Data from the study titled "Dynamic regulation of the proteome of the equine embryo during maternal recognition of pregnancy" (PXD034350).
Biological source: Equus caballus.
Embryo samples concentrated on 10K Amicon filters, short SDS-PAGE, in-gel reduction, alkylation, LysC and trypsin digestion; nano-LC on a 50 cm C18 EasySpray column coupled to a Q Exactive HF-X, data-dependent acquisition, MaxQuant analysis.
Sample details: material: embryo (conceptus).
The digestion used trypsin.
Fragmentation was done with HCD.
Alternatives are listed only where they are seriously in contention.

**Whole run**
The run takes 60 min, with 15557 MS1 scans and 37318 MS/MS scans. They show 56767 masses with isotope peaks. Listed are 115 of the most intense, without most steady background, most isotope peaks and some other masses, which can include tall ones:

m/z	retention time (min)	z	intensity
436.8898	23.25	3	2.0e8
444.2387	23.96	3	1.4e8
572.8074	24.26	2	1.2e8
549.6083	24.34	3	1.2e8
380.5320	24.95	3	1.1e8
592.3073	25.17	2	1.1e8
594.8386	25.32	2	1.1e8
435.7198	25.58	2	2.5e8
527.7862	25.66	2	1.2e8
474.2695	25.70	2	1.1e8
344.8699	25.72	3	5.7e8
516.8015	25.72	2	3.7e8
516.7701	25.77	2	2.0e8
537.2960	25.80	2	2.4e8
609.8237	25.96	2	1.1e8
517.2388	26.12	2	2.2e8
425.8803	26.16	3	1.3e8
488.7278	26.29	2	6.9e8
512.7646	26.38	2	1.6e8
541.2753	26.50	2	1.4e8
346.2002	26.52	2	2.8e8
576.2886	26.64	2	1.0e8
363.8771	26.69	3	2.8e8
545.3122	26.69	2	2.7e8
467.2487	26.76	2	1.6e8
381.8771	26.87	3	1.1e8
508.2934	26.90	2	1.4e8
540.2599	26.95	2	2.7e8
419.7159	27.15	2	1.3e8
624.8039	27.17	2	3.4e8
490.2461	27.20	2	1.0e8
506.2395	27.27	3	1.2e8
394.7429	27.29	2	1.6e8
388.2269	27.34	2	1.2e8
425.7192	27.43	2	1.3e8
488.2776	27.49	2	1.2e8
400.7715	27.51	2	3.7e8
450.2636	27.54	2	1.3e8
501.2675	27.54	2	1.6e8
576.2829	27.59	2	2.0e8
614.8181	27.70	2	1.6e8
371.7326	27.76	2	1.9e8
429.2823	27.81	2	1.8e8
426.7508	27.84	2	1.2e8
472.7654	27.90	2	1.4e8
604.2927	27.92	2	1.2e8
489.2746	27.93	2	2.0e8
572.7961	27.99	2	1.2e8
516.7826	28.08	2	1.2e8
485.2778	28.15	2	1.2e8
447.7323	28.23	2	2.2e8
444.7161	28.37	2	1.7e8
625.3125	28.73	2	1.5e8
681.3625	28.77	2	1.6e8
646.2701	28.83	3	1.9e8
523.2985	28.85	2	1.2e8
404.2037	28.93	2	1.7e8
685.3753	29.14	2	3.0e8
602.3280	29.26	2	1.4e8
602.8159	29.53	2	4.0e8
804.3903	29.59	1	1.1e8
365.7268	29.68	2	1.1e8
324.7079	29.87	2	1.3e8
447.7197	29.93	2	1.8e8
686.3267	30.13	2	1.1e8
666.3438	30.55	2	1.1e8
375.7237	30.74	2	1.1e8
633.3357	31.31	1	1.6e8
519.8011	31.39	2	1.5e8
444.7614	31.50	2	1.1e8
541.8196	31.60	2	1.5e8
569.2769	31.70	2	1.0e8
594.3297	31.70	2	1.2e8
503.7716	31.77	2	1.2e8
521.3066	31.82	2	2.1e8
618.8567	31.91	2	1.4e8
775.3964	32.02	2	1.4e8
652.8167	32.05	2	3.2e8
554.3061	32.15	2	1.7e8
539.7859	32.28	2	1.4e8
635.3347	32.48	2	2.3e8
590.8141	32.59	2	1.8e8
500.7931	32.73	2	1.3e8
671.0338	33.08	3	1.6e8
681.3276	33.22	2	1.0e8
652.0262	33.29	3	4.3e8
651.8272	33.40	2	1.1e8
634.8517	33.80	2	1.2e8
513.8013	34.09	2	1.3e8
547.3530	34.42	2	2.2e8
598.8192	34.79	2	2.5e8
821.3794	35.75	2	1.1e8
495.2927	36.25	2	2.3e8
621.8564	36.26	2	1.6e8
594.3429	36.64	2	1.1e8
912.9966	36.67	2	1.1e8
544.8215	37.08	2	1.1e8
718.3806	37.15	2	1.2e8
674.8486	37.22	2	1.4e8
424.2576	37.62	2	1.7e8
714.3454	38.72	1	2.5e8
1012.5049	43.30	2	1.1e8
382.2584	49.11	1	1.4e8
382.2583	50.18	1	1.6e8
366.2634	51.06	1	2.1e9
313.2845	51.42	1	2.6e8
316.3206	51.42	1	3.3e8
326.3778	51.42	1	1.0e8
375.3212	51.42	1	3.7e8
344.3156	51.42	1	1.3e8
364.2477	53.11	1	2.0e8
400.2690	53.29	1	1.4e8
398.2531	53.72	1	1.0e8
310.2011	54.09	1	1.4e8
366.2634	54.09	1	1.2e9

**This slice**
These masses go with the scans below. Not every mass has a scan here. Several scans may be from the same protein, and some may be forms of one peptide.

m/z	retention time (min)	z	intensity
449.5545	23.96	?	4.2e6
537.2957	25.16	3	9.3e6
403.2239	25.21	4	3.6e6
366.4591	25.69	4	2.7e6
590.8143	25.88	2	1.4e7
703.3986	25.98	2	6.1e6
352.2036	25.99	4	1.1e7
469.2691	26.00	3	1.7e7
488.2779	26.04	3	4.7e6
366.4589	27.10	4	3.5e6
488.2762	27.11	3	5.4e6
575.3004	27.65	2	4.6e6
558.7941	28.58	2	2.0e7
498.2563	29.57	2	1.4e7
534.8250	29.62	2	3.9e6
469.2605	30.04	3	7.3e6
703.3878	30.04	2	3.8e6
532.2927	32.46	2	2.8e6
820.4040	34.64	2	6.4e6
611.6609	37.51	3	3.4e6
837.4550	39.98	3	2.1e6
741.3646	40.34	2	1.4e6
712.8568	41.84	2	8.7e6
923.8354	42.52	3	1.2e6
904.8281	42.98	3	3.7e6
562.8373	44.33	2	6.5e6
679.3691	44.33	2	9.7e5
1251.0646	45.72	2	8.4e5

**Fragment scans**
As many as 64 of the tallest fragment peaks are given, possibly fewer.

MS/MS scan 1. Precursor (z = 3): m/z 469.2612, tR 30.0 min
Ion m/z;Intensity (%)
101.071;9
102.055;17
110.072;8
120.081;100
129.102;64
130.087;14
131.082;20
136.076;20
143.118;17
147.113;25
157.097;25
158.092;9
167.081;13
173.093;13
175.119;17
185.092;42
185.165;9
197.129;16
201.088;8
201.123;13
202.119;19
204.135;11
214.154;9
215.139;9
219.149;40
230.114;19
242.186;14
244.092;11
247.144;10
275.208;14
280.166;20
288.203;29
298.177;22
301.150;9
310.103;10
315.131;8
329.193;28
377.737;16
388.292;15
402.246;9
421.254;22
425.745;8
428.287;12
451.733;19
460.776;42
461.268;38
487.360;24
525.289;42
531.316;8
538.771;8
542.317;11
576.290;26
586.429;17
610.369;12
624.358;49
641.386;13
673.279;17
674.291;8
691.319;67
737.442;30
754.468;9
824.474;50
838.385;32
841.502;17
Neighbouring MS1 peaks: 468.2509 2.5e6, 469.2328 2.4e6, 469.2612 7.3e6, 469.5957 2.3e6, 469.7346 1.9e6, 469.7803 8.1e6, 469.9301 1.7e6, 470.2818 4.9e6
Peak labels:
147.11: y1
275.21: y2
388.29: y3
487.36: y4
586.43: y5
624.36: y11 2+
230.11: b2
301.15: b3
673.28: b6
129.10: y1-H2O
130.09: y1-NH3
131.08: a1
202.12: a2
315.13: internal-AEN
102.06: E immonium
120.08: F immonium
Proposed peptide: [Carbamidomethyl]-TAAENEFVVLKK (0.70)

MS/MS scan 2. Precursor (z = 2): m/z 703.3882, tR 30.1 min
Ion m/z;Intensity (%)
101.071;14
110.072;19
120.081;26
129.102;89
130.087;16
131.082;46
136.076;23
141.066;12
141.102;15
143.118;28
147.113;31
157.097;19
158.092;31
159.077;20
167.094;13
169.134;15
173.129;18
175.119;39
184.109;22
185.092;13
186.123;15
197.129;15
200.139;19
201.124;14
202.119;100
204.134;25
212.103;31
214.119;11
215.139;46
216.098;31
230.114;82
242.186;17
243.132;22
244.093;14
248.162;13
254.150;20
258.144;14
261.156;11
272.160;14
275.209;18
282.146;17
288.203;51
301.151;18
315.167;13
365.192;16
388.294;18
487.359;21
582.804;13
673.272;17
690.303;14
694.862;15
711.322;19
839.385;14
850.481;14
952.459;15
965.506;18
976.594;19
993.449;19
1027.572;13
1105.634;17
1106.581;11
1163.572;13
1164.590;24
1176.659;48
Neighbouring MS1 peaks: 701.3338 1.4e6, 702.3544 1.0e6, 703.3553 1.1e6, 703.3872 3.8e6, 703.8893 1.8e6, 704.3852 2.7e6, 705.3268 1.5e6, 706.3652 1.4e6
Peak labels:
147.11: y1
275.21: y2
388.29: y3
487.36: y4
976.59: y8
1105.63: y9
1176.66: y10
159.08: b1
230.11: b2
301.15: b3
673.27: b6
129.10: y1-H2O
130.09: y1-NH3
212.10: b2-H2O
131.08: a1
202.12: a2
694.86: parent-NH3 2+
120.08: F immonium
Proposed peptide: [Carbamidomethyl]-TAAENEFVVLKK (0.85)

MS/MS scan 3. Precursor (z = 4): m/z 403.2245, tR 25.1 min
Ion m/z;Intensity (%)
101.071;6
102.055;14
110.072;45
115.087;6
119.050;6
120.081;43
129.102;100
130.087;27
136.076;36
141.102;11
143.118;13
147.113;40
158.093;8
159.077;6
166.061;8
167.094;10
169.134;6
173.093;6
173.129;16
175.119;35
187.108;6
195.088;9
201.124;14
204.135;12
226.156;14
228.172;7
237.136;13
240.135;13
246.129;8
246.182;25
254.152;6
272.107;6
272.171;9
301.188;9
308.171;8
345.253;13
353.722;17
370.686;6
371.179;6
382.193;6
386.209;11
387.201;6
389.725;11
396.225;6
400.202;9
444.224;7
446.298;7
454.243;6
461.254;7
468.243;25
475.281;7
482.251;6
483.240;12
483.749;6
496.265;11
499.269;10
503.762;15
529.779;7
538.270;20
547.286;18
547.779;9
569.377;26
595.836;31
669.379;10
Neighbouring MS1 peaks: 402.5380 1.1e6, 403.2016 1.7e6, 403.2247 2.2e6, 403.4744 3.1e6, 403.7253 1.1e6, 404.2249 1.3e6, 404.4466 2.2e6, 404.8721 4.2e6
Peak labels:
147.11: y1
246.18: y2
345.25: y3
173.13: y3 2+
446.30: y4
400.20: b3
499.27: b4
669.38: b6
468.24: b8 2+
503.76: b9 2+
129.10: y1-H2O
130.09: y1-NH3
228.17: y2-H2O
382.19: b3-H2O
538.27: b10-H2O 2+
308.17: internal-LGH
102.06: E immonium
110.07: H immonium
Proposed peptide: [Carbamyl]-KPMVLGHEASATVVK (0.80)

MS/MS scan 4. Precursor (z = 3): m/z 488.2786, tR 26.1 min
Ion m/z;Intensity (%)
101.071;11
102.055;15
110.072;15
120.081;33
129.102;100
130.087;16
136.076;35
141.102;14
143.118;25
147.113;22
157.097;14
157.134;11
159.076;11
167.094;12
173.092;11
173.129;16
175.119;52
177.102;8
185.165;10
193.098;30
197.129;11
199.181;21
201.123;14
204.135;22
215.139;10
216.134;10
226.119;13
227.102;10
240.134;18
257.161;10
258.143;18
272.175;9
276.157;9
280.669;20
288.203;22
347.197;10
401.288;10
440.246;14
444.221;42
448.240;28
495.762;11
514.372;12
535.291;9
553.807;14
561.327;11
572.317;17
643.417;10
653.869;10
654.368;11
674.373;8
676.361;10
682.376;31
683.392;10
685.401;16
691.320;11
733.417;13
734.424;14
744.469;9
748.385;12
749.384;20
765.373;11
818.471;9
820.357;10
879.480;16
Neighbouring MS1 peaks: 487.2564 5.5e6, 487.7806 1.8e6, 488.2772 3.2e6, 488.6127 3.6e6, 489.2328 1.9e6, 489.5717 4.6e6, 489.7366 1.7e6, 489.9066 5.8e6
Peak labels:
175.12: y1
444.22: y4
572.32: y5
685.40: y6
879.48: y7
440.25: y7 2+
553.81: y9 2+
653.87: y11 2+
682.38: y12 2+
157.10: b2
495.76: y8-NH3 2+
226.12: b3-H2O
129.10: a2
216.13: a3
240.13: internal-GSL-H2O
258.14: internal-GSL
101.07: Q immonium
110.07: H immonium
654.37: y11 2+ 13C
Proposed peptide: VGSLVQH[Carbamidomethyl]LKPGDR (0.90)

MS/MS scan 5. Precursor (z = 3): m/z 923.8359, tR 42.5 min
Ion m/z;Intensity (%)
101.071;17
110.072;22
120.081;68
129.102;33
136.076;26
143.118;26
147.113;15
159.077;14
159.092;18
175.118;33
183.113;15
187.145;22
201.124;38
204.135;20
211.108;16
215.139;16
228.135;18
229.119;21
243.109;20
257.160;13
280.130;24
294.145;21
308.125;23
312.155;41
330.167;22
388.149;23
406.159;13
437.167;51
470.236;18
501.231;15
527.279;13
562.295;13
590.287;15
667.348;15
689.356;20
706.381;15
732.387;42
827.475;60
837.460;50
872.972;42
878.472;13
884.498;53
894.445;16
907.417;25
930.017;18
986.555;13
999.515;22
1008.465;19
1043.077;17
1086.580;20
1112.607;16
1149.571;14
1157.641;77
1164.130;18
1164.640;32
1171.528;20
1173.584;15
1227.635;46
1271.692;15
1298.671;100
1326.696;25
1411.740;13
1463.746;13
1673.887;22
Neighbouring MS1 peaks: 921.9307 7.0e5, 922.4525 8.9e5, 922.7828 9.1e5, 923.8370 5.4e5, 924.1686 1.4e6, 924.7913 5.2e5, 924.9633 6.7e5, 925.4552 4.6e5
Peak labels:
175.12: y1
827.48: y7
999.52: y8
1112.61: y9
1227.64: y10
1326.70: y11
1463.75: y12
732.39: y12 2+
1673.89: y14
837.46: y14 2+
872.97: y15 2+
1043.08: y18 2+
1164.13: y20 2+
229.12: b2
330.17: b3
257.16: y2-NH3
211.11: b2-H2O
312.16: b3-H2O
667.35: b6-H2O
201.12: a2
470.24: internal-INQN
101.07: Q immonium
110.07: H immonium
1164.64: y20 2+ 13C
Proposed peptide: EVTINQNLLAPLHVDID[Carbamidomethyl]PSIQQVR (0.65)

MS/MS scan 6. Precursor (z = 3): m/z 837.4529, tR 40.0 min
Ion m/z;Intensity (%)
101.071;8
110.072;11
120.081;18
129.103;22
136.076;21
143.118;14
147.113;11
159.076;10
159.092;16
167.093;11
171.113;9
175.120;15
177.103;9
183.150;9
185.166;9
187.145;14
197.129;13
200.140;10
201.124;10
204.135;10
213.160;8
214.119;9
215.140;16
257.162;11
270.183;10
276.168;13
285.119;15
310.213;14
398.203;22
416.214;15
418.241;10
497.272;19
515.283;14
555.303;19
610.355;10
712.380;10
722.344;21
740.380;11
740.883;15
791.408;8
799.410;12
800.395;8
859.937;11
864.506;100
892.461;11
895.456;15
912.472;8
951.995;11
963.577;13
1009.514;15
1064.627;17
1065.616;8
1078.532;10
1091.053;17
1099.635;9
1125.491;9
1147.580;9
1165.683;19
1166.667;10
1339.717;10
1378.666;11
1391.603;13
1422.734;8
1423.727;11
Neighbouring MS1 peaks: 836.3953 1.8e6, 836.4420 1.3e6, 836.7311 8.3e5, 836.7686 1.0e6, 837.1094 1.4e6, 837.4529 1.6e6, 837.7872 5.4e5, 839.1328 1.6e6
Peak labels:
175.12: y1
276.17: y2
418.24: y4
555.30: y5
864.51: y8
963.58: y9
1064.63: y10
1165.68: y11
892.46: y17 2+
416.21: b5
515.28: b6
1423.73: y13-H2O
712.38: y13-H2O 2+
285.12: b4-H2O
398.20: b5-H2O
497.27: b6-H2O
610.36: b7-H2O
270.18: internal-LVG
310.21: internal-VPL
110.07: H immonium
Proposed peptide: SGGTLVLVGLGS[Formyl]EM[Oxidation]TTVPLVHAATR (0.35)

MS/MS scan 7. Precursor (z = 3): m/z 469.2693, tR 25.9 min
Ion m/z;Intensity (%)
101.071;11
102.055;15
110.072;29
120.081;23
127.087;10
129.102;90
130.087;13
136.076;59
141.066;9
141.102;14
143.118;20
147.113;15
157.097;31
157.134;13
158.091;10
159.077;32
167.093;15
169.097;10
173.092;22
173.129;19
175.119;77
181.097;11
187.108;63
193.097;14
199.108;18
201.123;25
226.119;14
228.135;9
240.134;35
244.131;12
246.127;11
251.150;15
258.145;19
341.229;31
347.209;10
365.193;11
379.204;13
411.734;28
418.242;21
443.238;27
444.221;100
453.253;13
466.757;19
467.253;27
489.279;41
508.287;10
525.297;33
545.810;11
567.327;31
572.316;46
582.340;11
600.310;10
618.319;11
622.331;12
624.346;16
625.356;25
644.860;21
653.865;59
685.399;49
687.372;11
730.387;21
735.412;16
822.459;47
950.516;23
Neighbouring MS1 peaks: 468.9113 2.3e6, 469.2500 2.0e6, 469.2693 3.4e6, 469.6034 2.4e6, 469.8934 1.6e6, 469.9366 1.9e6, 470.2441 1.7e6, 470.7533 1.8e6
Compared with scan 4, the neutral mass is about 57.03 Da lighter. Recurring here: scan 4's b2, y1, y4, y5 and y6. Shifted by that mass, divided by the ion's charge: that scan's y7 to 822.46, y7 2+ to 411.73, y9 2+ to 525.30, y11 2+ to 625.36, y12 2+ to 653.87.
Peak labels:
175.12: y1
444.22: y4
572.32: y5
685.40: y6
822.46: y7
411.73: y7 2+
950.52: y8
525.30: y9 2+
625.36: y11 2+
653.87: y12 2+
157.10: b2
244.13: b3
158.09: y1-NH3
466.76: y8-H2O 2+
467.25: y8-NH3 2+
644.86: y12-H2O 2+
226.12: b3-H2O
129.10: a2
173.13: internal-SL-CO
201.12: internal-SL
228.14: internal-VQ
240.13: internal-GSL-H2O
251.15: internal-HL
258.15: internal-GSL
365.19: internal-VQH
101.07: Q immonium
110.07: H immonium
Proposed peptide: VGSLVQHLKPGDR (0.99)

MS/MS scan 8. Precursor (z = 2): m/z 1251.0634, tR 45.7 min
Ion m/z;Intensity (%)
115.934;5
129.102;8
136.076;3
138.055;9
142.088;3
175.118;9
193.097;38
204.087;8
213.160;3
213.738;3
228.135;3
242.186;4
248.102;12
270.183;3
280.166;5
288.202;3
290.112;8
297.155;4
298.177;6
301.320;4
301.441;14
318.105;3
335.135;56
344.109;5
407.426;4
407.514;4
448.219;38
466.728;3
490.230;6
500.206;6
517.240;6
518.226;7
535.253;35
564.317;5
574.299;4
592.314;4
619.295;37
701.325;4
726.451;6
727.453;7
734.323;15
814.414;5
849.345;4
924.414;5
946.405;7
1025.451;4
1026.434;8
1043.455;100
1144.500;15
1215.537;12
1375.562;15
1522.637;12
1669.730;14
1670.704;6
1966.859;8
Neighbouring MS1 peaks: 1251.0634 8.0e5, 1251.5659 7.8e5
Peak labels:
175.12: y1
619.30: y5
734.32: y6
849.35: y7
946.41: y8
1043.46: y9
1144.50: y10
1215.54: y11
1375.56: y12
1522.64: y13
1966.86: y17
335.14: b2
448.22: b3
535.25: b4
1025.45: y9-H2O
1026.43: y9-NH3
318.11: b2-NH3
517.24: b4-H2O
518.23: b4-NH3
701.33: b6-H2O
814.41: b7-H2O
193.10: a1
228.14: internal-NL
280.17: internal-LSP-H2O
298.18: internal-LSP
592.31: internal-PSIFF
136.08: Y immonium
Proposed peptide: [Carbamidomethyl]-YNLSPSIFFC[Carbamidomethyl]ATPPDDGNLC[Carbamidomethyl]R (0.75)

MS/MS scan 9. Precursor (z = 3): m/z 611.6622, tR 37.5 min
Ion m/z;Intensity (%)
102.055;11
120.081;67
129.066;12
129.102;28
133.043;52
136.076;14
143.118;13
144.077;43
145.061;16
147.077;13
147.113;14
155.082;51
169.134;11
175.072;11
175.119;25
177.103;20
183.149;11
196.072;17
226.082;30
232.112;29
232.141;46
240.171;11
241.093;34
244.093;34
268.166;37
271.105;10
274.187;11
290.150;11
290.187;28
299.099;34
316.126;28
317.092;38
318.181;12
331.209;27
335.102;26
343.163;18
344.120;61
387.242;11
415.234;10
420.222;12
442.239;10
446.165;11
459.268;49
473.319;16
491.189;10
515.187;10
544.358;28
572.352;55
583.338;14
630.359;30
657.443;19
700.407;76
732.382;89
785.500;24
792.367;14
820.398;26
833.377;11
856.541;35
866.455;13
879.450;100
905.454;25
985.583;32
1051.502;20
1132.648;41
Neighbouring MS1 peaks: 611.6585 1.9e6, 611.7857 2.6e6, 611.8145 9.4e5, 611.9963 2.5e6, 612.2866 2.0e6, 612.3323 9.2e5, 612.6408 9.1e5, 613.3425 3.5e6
Peak labels:
147.11: y1
473.32: y4
544.36: y5
657.44: y6
785.50: y7
856.54: y8
985.58: y9
1132.65: y10
700.41: y13 2+
175.07: b2
335.10: b3
129.10: y1-H2O
317.09: b3-H2O
147.08: a2
268.17: internal-PGI
318.18: internal-GIF
415.23: internal-PGIF
102.06: E immonium
120.08: F immonium
133.04: C(cam) immonium
Proposed peptide: SSC[Carbamidomethyl]VPGIFEAQIAGLRK (0.99)

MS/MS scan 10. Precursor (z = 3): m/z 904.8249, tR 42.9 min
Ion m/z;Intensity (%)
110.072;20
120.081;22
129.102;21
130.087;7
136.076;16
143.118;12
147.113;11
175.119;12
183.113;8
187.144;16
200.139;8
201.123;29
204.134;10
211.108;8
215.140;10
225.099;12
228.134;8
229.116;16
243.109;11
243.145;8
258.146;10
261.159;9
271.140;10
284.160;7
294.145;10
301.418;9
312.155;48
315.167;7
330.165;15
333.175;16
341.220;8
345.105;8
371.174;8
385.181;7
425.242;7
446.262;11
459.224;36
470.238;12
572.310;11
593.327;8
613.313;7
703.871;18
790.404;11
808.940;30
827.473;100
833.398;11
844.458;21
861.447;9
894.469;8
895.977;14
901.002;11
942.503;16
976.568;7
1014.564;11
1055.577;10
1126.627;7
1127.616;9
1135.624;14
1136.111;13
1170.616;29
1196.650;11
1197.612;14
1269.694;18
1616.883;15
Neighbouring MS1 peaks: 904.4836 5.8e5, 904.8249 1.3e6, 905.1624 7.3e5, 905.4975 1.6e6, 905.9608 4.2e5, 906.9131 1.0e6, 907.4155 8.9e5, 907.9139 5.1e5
Peak labels:
175.12: y1
827.47: y7
942.50: y8
1055.58: y9
1170.62: y10
1269.69: y11
703.87: y12 2+
1616.88: y14
808.94: y14 2+
844.46: y15 2+
901.00: y16 2+
1014.56: y18 2+
1135.62: y20 2+
229.12: b2
330.17: b3
211.11: b2-H2O
312.16: b3-H2O
425.24: b4-H2O
894.47: b8-H2O
201.12: a2
187.14: internal-TI-CO
200.14: internal-IN-CO
215.14: internal-TI
228.13: internal-IN
243.11: internal-NQ
341.22: internal-NLL
470.24: internal-INQN
110.07: H immonium
Proposed peptide: EVTINQNLLAPLHVDIDPSIQQVR (0.99)
Probably mixed in: HSQFIGYPITLYLEK [z=2] - y1 147.11, b2 225.10, b5 613.31, b7 833.40, y8 976.57, y10 1196.65

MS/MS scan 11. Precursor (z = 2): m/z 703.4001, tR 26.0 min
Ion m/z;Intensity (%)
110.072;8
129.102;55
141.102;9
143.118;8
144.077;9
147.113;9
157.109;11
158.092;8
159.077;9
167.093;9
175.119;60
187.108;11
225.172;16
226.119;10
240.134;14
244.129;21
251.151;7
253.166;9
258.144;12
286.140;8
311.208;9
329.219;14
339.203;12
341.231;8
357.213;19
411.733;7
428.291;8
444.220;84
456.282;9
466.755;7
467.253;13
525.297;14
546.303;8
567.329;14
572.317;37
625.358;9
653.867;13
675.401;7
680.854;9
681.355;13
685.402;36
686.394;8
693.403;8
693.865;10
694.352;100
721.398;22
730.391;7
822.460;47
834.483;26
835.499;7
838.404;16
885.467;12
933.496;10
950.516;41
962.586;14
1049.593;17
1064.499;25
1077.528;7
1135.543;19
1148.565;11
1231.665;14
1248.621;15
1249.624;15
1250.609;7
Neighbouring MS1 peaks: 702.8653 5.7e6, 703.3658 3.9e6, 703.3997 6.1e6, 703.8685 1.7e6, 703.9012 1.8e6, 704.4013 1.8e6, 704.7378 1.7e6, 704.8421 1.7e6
The same neutral mass as scan 7, in a different charge state and at about the same time. The peaks in common include scan 7's y5, y6, y7, y7 2+, y8, y9 2+, y11 2+ and y12 2+.
Peak labels:
175.12: y1
444.22: y4
572.32: y5
685.40: y6
822.46: y7
411.73: y7 2+
950.52: y8
1049.59: y9
525.30: y9 2+
625.36: y11 2+
653.87: y12 2+
244.13: b3
357.21: b4
456.28: b5
721.40: b7
834.48: b8
962.59: b9
157.11: y1-H2O
158.09: y1-NH3
933.50: y8-NH3
466.76: y8-H2O 2+
467.25: y8-NH3 2+
226.12: b3-H2O
339.20: b4-H2O
129.10: a2
329.22: a4
693.40: a7
240.13: internal-GSL-H2O
251.15: internal-HL
258.14: internal-GSL
110.07: H immonium
Proposed peptide: VGSLVQHLKPGDR (0.99)

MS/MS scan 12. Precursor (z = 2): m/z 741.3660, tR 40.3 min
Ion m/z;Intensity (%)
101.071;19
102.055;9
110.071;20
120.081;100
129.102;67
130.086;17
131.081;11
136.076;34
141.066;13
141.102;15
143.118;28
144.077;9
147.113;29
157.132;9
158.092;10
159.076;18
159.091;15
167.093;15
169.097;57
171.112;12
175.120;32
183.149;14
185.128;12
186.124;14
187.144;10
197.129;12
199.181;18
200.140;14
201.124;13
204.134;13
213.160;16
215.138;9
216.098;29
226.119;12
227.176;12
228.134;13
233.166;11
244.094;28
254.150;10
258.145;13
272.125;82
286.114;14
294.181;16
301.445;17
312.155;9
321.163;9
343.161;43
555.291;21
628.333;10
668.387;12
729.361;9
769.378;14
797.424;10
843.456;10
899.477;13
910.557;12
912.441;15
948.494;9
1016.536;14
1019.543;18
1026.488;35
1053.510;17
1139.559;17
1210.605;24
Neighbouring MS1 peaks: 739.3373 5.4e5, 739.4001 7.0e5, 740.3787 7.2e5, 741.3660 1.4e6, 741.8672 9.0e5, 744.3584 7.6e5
Peak labels:
147.11: y1
294.18: y2
555.29: y4
668.39: y5
797.42: y6
912.44: y7
1026.49: y8
1139.56: y9
1210.61: y10
272.13: b2
343.16: b3
130.09: y1-NH3
129.10: a1
102.06: E immonium
120.08: F immonium
Proposed peptide: [Carbamidomethyl]-VDALNDEINFFK (0.40); VD[Carbamidomethyl]ALNDEINFFK (0.30)

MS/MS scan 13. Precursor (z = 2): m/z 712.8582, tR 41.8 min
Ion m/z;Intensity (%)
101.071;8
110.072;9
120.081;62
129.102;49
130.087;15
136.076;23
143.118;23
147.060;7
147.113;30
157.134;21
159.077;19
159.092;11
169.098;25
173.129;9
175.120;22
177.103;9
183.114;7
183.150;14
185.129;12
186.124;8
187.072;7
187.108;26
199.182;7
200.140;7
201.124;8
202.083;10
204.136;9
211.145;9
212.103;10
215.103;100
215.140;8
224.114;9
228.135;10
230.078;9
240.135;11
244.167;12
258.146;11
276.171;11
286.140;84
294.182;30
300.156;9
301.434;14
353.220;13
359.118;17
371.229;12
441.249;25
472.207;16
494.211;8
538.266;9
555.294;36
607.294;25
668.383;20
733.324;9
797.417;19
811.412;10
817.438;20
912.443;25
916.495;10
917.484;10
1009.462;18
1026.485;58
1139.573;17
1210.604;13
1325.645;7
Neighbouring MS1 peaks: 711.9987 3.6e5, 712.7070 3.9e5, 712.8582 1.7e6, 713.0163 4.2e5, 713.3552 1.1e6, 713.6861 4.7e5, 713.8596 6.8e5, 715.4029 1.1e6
Peak labels:
147.11: y1
294.18: y2
441.25: y3
555.29: y4
668.38: y5
797.42: y6
912.44: y7
1026.49: y8
1139.57: y9
1210.60: y10
1325.65: y11
215.10: b2
286.14: b3
129.10: y1-H2O
130.09: y1-NH3
276.17: y2-H2O
538.27: y4-NH3
1009.46: y8-NH3
187.11: a2
258.15: a3
157.13: internal-AL-CO
159.08: internal-DA-CO
185.13: internal-AL
187.07: internal-DA
200.14: internal-LN-CO
202.08: internal-ND-CO
228.14: internal-LN
230.08: internal-ND
300.16: internal-DAL
359.12: internal-NDE
472.21: internal-LNDE
120.08: F immonium
Proposed peptide: VDALNDEINFFK (0.99)

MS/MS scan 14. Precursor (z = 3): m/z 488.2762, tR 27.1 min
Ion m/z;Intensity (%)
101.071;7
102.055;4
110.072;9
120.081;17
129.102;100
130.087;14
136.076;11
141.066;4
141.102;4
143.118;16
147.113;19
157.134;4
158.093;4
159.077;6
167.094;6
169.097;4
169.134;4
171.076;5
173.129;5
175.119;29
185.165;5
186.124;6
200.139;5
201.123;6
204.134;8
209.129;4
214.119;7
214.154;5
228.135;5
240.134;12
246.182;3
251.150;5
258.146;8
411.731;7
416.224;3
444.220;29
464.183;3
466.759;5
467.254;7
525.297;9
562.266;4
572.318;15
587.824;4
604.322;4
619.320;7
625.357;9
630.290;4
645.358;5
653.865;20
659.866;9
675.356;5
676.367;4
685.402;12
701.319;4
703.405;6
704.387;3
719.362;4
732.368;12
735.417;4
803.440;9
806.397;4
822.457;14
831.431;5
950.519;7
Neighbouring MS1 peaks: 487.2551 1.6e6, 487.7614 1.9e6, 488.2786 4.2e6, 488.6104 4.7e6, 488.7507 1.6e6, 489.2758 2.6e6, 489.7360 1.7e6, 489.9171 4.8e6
The same precursor as scan 4. A modification may sit on another residue here, which would move the fragments between the two sites. Shared peaks include scan 4's y1, y4, y5 and y6.
Peak labels:
175.12: y1
444.22: y4
572.32: y5
685.40: y6
822.46: y7
411.73: y7 2+
950.52: y8
525.30: y9 2+
625.36: y11 2+
653.87: y12 2+
214.12: b2
158.09: y1-NH3
466.76: y8-H2O 2+
467.25: y8-NH3 2+
645.36: y12-NH3 2+
129.10: a1
186.12: a2
173.13: internal-SL-CO
200.14: internal-VQ-CO
201.12: internal-SL
228.14: internal-VQ
240.13: internal-GSL-H2O
251.15: internal-HL
258.15: internal-GSL
101.07: Q immonium
110.07: H immonium
Proposed peptide: [Carbamidomethyl]-VGSLVQHLKPGDR (0.85)

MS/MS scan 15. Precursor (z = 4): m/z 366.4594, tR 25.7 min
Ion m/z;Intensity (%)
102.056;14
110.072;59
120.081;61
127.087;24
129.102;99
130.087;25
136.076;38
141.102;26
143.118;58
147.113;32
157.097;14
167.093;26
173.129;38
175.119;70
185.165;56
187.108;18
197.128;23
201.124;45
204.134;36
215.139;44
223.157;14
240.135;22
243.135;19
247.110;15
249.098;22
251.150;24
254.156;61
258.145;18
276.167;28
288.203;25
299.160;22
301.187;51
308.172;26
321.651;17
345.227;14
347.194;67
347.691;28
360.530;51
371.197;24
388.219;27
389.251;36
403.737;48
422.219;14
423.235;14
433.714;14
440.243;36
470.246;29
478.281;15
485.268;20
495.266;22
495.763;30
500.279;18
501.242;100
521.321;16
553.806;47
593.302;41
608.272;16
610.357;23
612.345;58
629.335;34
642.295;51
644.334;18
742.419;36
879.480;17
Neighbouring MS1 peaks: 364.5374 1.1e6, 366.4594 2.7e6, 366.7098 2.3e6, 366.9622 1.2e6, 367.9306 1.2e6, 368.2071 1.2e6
Same neutral mass as scan 4, at another charge and at about the same time. A modification may sit on another residue here, which would move the fragments between the two sites. Shared peaks include scan 4's b2, y1, y7, y7 2+ and y9 2+.
Peak labels:
175.12: y1
501.24: y4
629.34: y5
742.42: y6
879.48: y7
440.24: y7 2+
553.81: y9 2+
610.36: y10 2+
157.10: b2
495.27: y8-H2O 2+
495.76: y8-NH3 2+
521.32: b10-H2O 2+
129.10: a2
240.14: internal-GSL-H2O
258.15: internal-GSL
478.28: internal-LVQH
110.07: H immonium
Proposed peptide: VGSLVQHLKPGD[Carbamidomethyl]R (0.70)

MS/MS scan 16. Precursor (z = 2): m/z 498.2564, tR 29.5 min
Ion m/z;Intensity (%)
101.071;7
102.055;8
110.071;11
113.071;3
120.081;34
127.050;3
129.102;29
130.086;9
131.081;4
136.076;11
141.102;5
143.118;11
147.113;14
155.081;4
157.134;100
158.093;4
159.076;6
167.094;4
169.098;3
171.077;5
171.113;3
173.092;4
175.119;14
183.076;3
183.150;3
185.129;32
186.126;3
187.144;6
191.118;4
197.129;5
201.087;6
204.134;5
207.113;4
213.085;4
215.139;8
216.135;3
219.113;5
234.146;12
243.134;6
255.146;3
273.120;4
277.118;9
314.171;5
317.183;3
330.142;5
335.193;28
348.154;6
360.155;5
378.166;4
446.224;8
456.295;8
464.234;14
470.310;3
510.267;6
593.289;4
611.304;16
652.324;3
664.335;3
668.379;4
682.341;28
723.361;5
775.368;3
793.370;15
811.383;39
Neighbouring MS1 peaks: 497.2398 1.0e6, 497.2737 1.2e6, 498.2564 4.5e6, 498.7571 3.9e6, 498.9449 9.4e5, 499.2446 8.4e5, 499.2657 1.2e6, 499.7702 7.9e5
Peak labels:
147.11: y1
234.15: y2
335.19: y3
464.23: y4
611.30: y5
682.34: y6
811.38: y7
185.13: b2
314.17: b3
129.10: y1-H2O
130.09: y1-NH3
216.14: y2-H2O
317.18: y3-H2O
446.22: y4-H2O
593.29: y5-H2O
664.34: y6-H2O
793.37: y7-H2O
157.13: a2
173.09: internal-EA-CO
183.08: internal-EA-H2O
191.12: internal-AF-CO
201.09: internal-EA
215.14: internal-LE-CO
219.11: internal-AF
243.13: internal-LE
277.12: internal-FE
330.14: internal-EAF-H2O
348.15: internal-EAF
360.16: internal-FET-H2O
378.17: internal-FET
102.06: E immonium
120.08: F immonium
Proposed peptide: ALEAFETSK (0.99)

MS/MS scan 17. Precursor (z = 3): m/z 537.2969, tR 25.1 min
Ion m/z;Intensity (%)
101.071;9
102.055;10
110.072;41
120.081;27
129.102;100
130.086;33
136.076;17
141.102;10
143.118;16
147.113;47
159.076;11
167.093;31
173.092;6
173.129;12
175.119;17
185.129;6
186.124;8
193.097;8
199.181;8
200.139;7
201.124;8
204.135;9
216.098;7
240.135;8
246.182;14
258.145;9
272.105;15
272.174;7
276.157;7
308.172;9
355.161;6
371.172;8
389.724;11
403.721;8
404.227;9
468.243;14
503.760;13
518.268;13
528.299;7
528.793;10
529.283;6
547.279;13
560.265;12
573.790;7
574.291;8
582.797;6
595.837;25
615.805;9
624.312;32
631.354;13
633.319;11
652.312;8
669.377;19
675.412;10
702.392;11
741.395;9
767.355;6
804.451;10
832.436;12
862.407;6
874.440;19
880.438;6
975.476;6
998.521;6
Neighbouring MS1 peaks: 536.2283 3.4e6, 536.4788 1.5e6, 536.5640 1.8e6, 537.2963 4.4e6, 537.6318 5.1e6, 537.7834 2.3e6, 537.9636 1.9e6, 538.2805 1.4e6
Peak labels: none made
Proposed peptide: not identified

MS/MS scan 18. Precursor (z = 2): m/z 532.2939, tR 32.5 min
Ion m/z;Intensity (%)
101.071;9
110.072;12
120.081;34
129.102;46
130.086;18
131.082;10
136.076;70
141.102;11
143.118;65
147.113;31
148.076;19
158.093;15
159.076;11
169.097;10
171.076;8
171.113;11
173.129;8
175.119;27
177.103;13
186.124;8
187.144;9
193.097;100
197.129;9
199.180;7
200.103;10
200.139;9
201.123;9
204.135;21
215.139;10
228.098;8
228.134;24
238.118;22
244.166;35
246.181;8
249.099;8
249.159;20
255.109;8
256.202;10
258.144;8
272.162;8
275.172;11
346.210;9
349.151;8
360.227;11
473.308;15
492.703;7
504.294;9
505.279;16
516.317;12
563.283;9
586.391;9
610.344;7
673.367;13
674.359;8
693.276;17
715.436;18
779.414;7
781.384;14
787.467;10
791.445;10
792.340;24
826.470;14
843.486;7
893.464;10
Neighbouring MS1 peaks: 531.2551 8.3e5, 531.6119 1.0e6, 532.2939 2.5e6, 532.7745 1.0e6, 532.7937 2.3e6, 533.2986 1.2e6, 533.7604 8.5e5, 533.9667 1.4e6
Peak labels:
147.11: y1
246.18: y2
360.23: y3
473.31: y4
586.39: y5
715.44: y6
843.49: y7
349.15: b2
129.10: y1-H2O
130.09: y1-NH3
826.47: y7-NH3
193.10: a1
101.07: Q immonium
136.08: Y immonium
Proposed peptide: [Carbamidomethyl]-YQELLNVK (0.90)

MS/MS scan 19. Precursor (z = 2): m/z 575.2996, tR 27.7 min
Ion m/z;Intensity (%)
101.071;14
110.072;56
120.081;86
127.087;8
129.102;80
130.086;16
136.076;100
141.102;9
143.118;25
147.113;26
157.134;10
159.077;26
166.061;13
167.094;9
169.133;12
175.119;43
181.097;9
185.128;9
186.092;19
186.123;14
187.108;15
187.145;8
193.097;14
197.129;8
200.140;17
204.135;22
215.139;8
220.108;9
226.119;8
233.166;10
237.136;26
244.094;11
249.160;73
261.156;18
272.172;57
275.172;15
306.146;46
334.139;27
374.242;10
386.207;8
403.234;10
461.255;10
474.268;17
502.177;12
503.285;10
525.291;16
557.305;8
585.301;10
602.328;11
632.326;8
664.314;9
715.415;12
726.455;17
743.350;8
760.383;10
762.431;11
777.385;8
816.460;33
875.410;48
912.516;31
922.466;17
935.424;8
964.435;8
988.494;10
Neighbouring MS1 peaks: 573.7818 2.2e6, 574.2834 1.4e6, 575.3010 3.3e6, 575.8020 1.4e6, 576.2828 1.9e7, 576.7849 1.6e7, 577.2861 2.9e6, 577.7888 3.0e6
Peak labels:
147.11: y1
204.14: y2
275.17: y3
403.23: y4
474.27: y5
602.33: y6
715.42: y7
816.46: y8
334.14: b2
129.10: y1-H2O
130.09: y1-NH3
186.12: y2-H2O
187.11: y2-NH3
386.21: y4-NH3
585.30: y6-NH3
306.15: a2
101.07: Q immonium
120.08: F immonium
Proposed peptide: [Carbamidomethyl]-FETLQAQAGK (0.55); FE[Carbamidomethyl]TLQAQAGK (0.20)

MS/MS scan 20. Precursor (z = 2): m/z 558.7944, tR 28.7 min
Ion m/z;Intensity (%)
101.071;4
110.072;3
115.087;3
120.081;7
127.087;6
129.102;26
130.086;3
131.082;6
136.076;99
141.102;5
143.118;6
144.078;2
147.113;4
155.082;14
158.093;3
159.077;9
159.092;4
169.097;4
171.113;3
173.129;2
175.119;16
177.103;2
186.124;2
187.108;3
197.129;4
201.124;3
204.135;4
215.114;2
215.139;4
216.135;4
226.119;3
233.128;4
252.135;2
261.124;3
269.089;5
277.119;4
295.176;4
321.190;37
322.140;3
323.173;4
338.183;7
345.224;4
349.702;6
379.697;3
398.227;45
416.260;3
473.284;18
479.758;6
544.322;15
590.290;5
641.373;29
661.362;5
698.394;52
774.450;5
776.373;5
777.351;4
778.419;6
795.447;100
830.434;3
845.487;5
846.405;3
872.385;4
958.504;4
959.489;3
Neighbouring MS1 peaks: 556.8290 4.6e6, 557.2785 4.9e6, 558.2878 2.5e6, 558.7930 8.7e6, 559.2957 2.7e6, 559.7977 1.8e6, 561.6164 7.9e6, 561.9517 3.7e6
Peak labels:
175.12: y1
345.22: y3
416.26: y4
473.28: y5
544.32: y6
641.37: y7
321.19: y7 2+
698.39: y8
349.70: y8 2+
795.45: y9
398.23: y9 2+
958.50: y10
479.76: y10 2+
159.08: b2
322.14: b3
158.09: y1-NH3
778.42: y9-NH3
131.08: a2
127.09: internal-PG-CO
141.10: internal-PA-CO
143.12: internal-GI-CO
155.08: internal-PG
169.10: internal-PA
171.11: internal-GI
226.12: internal-GPA
233.13: internal-YP-CO
252.14: internal-PGP
261.12: internal-YP
323.17: internal-PGPA
136.08: Y immonium
Proposed peptide: SAYPGPAGAGIR (0.99)

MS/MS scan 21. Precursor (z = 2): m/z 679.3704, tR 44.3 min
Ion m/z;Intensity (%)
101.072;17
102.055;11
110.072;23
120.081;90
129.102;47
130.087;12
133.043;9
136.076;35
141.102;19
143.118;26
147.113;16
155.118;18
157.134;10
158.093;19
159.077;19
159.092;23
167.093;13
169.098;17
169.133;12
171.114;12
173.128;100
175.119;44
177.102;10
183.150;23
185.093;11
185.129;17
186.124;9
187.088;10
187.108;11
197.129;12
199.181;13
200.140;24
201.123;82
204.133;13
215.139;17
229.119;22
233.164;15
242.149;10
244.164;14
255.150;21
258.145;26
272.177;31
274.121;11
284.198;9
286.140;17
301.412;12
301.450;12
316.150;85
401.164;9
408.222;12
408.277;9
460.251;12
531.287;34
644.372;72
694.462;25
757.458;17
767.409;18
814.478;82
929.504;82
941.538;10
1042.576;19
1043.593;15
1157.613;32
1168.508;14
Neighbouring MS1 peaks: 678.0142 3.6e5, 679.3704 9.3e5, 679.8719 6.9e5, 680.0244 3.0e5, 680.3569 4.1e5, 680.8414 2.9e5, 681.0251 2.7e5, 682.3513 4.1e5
Peak labels:
175.12: y1
460.25: y3
531.29: y4
644.37: y5
757.46: y6
814.48: y7
929.50: y8
1157.61: y10
201.12: b2
316.15: b3
158.09: y1-NH3
173.13: a2
143.12: internal-GI-CO
157.13: internal-IA-CO
171.11: internal-GI
185.13: internal-IA
229.12: internal-LD
258.15: internal-E[Carbamidomethyl]V-CO
284.20: internal-GII
286.14: internal-E[Carbamidomethyl]V
401.16: internal-DLDG
Proposed peptide: SLDLDGIIAE[Carbamidomethyl]VR (0.75)

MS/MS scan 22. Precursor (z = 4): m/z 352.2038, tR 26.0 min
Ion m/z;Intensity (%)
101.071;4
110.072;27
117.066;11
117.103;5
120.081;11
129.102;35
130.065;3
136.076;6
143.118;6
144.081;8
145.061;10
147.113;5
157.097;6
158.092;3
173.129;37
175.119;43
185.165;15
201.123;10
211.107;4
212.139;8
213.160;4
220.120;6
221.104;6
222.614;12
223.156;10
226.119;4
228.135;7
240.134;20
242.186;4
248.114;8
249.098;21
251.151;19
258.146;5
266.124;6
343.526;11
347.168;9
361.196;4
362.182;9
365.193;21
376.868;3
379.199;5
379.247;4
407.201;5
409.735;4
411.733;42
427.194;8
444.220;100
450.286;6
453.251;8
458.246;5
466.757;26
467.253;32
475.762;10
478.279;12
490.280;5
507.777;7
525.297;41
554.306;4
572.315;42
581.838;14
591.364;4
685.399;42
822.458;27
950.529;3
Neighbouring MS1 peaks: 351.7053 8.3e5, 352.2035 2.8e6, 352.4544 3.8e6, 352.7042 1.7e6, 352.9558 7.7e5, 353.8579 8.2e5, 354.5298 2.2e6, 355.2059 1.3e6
Same neutral mass as scan 7, at another charge and at about the same time. Shared peaks include scan 7's b2, y1, y4, y5, y6, y7, y7 2+ and y9 2+.
Peak labels:
175.12: y1
347.17: y3
444.22: y4
222.61: y4 2+
572.32: y5
685.40: y6
822.46: y7
411.73: y7 2+
475.76: y8 2+
525.30: y9 2+
581.84: y10 2+
157.10: b2
158.09: y1-NH3
427.19: y4-NH3
554.31: y5-H2O
466.76: y8-H2O 2+
467.25: y8-NH3 2+
226.12: b3-H2O
129.10: a2
117.07: internal-GS-CO
145.06: internal-GS
173.13: internal-SL-CO
185.17: internal-LV-CO
201.12: internal-SL
213.16: internal-LV
223.16: internal-HL-CO
228.14: internal-VQ
240.13: internal-GSL-H2O
242.19: internal-LK
251.15: internal-HL
258.15: internal-GSL
266.12: internal-QH
365.19: internal-VQH
379.25: internal-HLK
478.28: internal-LVQH
101.07: Q immonium
110.07: H immonium
Proposed peptide: VGSLVQHLKPGDR (0.99)

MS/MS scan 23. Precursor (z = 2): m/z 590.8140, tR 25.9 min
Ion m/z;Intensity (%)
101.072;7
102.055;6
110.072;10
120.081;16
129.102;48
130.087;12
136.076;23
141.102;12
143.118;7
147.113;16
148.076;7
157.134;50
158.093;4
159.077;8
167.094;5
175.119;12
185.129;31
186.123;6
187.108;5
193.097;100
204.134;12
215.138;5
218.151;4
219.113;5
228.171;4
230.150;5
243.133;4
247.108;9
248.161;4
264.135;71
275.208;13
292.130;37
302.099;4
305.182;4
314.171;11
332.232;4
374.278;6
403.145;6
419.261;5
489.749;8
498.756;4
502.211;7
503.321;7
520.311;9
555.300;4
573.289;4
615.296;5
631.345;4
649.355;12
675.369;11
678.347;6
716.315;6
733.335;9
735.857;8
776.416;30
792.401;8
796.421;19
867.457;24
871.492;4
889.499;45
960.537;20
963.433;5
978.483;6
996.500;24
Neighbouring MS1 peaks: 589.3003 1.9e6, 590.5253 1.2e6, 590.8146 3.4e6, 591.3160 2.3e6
Against scan 16, this peptide measures about 185.12 Da heavier. Recurring here: scan 16's b2, b3 and y1. Shifted by that mass: scan 16's y2 to 419.26 (y3 here), y3 to 520.31 (y4 here), y4 to 649.36 (y5 here), y5 to 796.42 (y6 here), y6 to 867.46 (y7 here).
Peak labels:
147.11: y1
332.23: y2
419.26: y3
520.31: y4
649.36: y5
796.42: y6
867.46: y7
996.50: y8
498.76: y8 2+
555.30: y9 2+
185.13: b2
314.17: b3
129.10: y1-H2O
130.09: y1-NH3
631.35: y5-H2O
978.48: y8-H2O
489.75: y8-H2O 2+
157.13: a2
102.06: E immonium
120.08: F immonium
Proposed peptide: ALEAFETSK[Carbamidomethyl]K (0.70)

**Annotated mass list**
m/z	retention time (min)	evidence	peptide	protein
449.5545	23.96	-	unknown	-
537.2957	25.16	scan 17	unknown	-
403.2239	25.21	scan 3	[Carbamyl]-KPMVLGHEASATVVK (uncertain)	SORD, if the peptide is right
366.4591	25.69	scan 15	VGSLVQHLKPGD[Carbamidomethyl]R (uncertain)	SORD, if the peptide is right
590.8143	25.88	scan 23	ALEAFETSK[Carbamidomethyl]K (uncertain)	SORD, if the peptide is right
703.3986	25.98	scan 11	VGSLVQHLKPGDR	SORD
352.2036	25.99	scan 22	VGSLVQHLKPGDR	SORD
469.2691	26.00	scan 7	VGSLVQHLKPGDR	SORD
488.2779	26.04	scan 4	VGSLVQH[Carbamidomethyl]LKPGDR	SORD
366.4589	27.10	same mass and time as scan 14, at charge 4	[Carbamidomethyl]-VGSLVQHLKPGDR	SORD
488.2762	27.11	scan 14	[Carbamidomethyl]-VGSLVQHLKPGDR	SORD
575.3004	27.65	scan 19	[Carbamidomethyl]-FETLQAQAGK (uncertain)	KRT7 (or a close relative), if the peptide is right
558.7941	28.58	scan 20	SAYPGPAGAGIR	KRT7 (or a close relative)
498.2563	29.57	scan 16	ALEAFETSK	SORD
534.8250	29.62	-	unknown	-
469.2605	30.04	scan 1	[Carbamidomethyl]-TAAENEFVVLKK (uncertain)	KRT7 (or a close relative), if the peptide is right
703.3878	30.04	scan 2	[Carbamidomethyl]-TAAENEFVVLKK	KRT7 (or a close relative)
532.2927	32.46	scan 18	[Carbamidomethyl]-YQELLNVK	KRT7 (or a close relative)
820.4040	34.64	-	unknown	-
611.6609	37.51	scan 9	SSC[Carbamidomethyl]VPGIFEAQIAGLRK	KRT7 (or a close relative)
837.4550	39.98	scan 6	SGGTLVLVGLGS[Formyl]EM[Oxidation]TTVPLVHAATR (only a guess)	SORD, if the peptide is right
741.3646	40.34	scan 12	[Carbamidomethyl]-VDALNDEINFFK (only a guess)	KRT7 (or a close relative), if the peptide is right
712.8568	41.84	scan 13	VDALNDEINFFK	KRT7 (or a close relative)
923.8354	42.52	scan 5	EVTINQNLLAPLHVDID[Carbamidomethyl]PSIQQVR (uncertain)	KRT7 (or a close relative), if the peptide is right
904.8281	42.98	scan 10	EVTINQNLLAPLHVDIDPSIQQVR	KRT7 (or a close relative)
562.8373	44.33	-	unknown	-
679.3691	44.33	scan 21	SLDLDGIIAE[Carbamidomethyl]VR (uncertain)	KRT7 (or a close relative), if the peptide is right
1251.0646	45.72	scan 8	[Carbamidomethyl]-YNLSPSIFFC[Carbamidomethyl]ATPPDDGNLC[Carbamidomethyl]R (uncertain)	SORD, if the peptide is right

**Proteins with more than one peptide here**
- Scans 2, 9, 10, 13, 18 and 20: 6 peptides of Keratin, type II cytoskeletal 7 (KRT7, A0A5F5Q155). These scans cover residues 53-88, 134-150, 188-199, 215-226 and 375-382 of its 504 residues. Scans 1, 5, 12, 19 and 21 may belong here too.
- Scans 4, 7, 11, 14, 16 and 22: 2 peptides of Sorbitol dehydrogenase (SORD, F7A1C3). These scans cover residues 78-90 and 330-338 of its 356 residues. Scans 3, 6, 8, 15 and 23 may belong here too.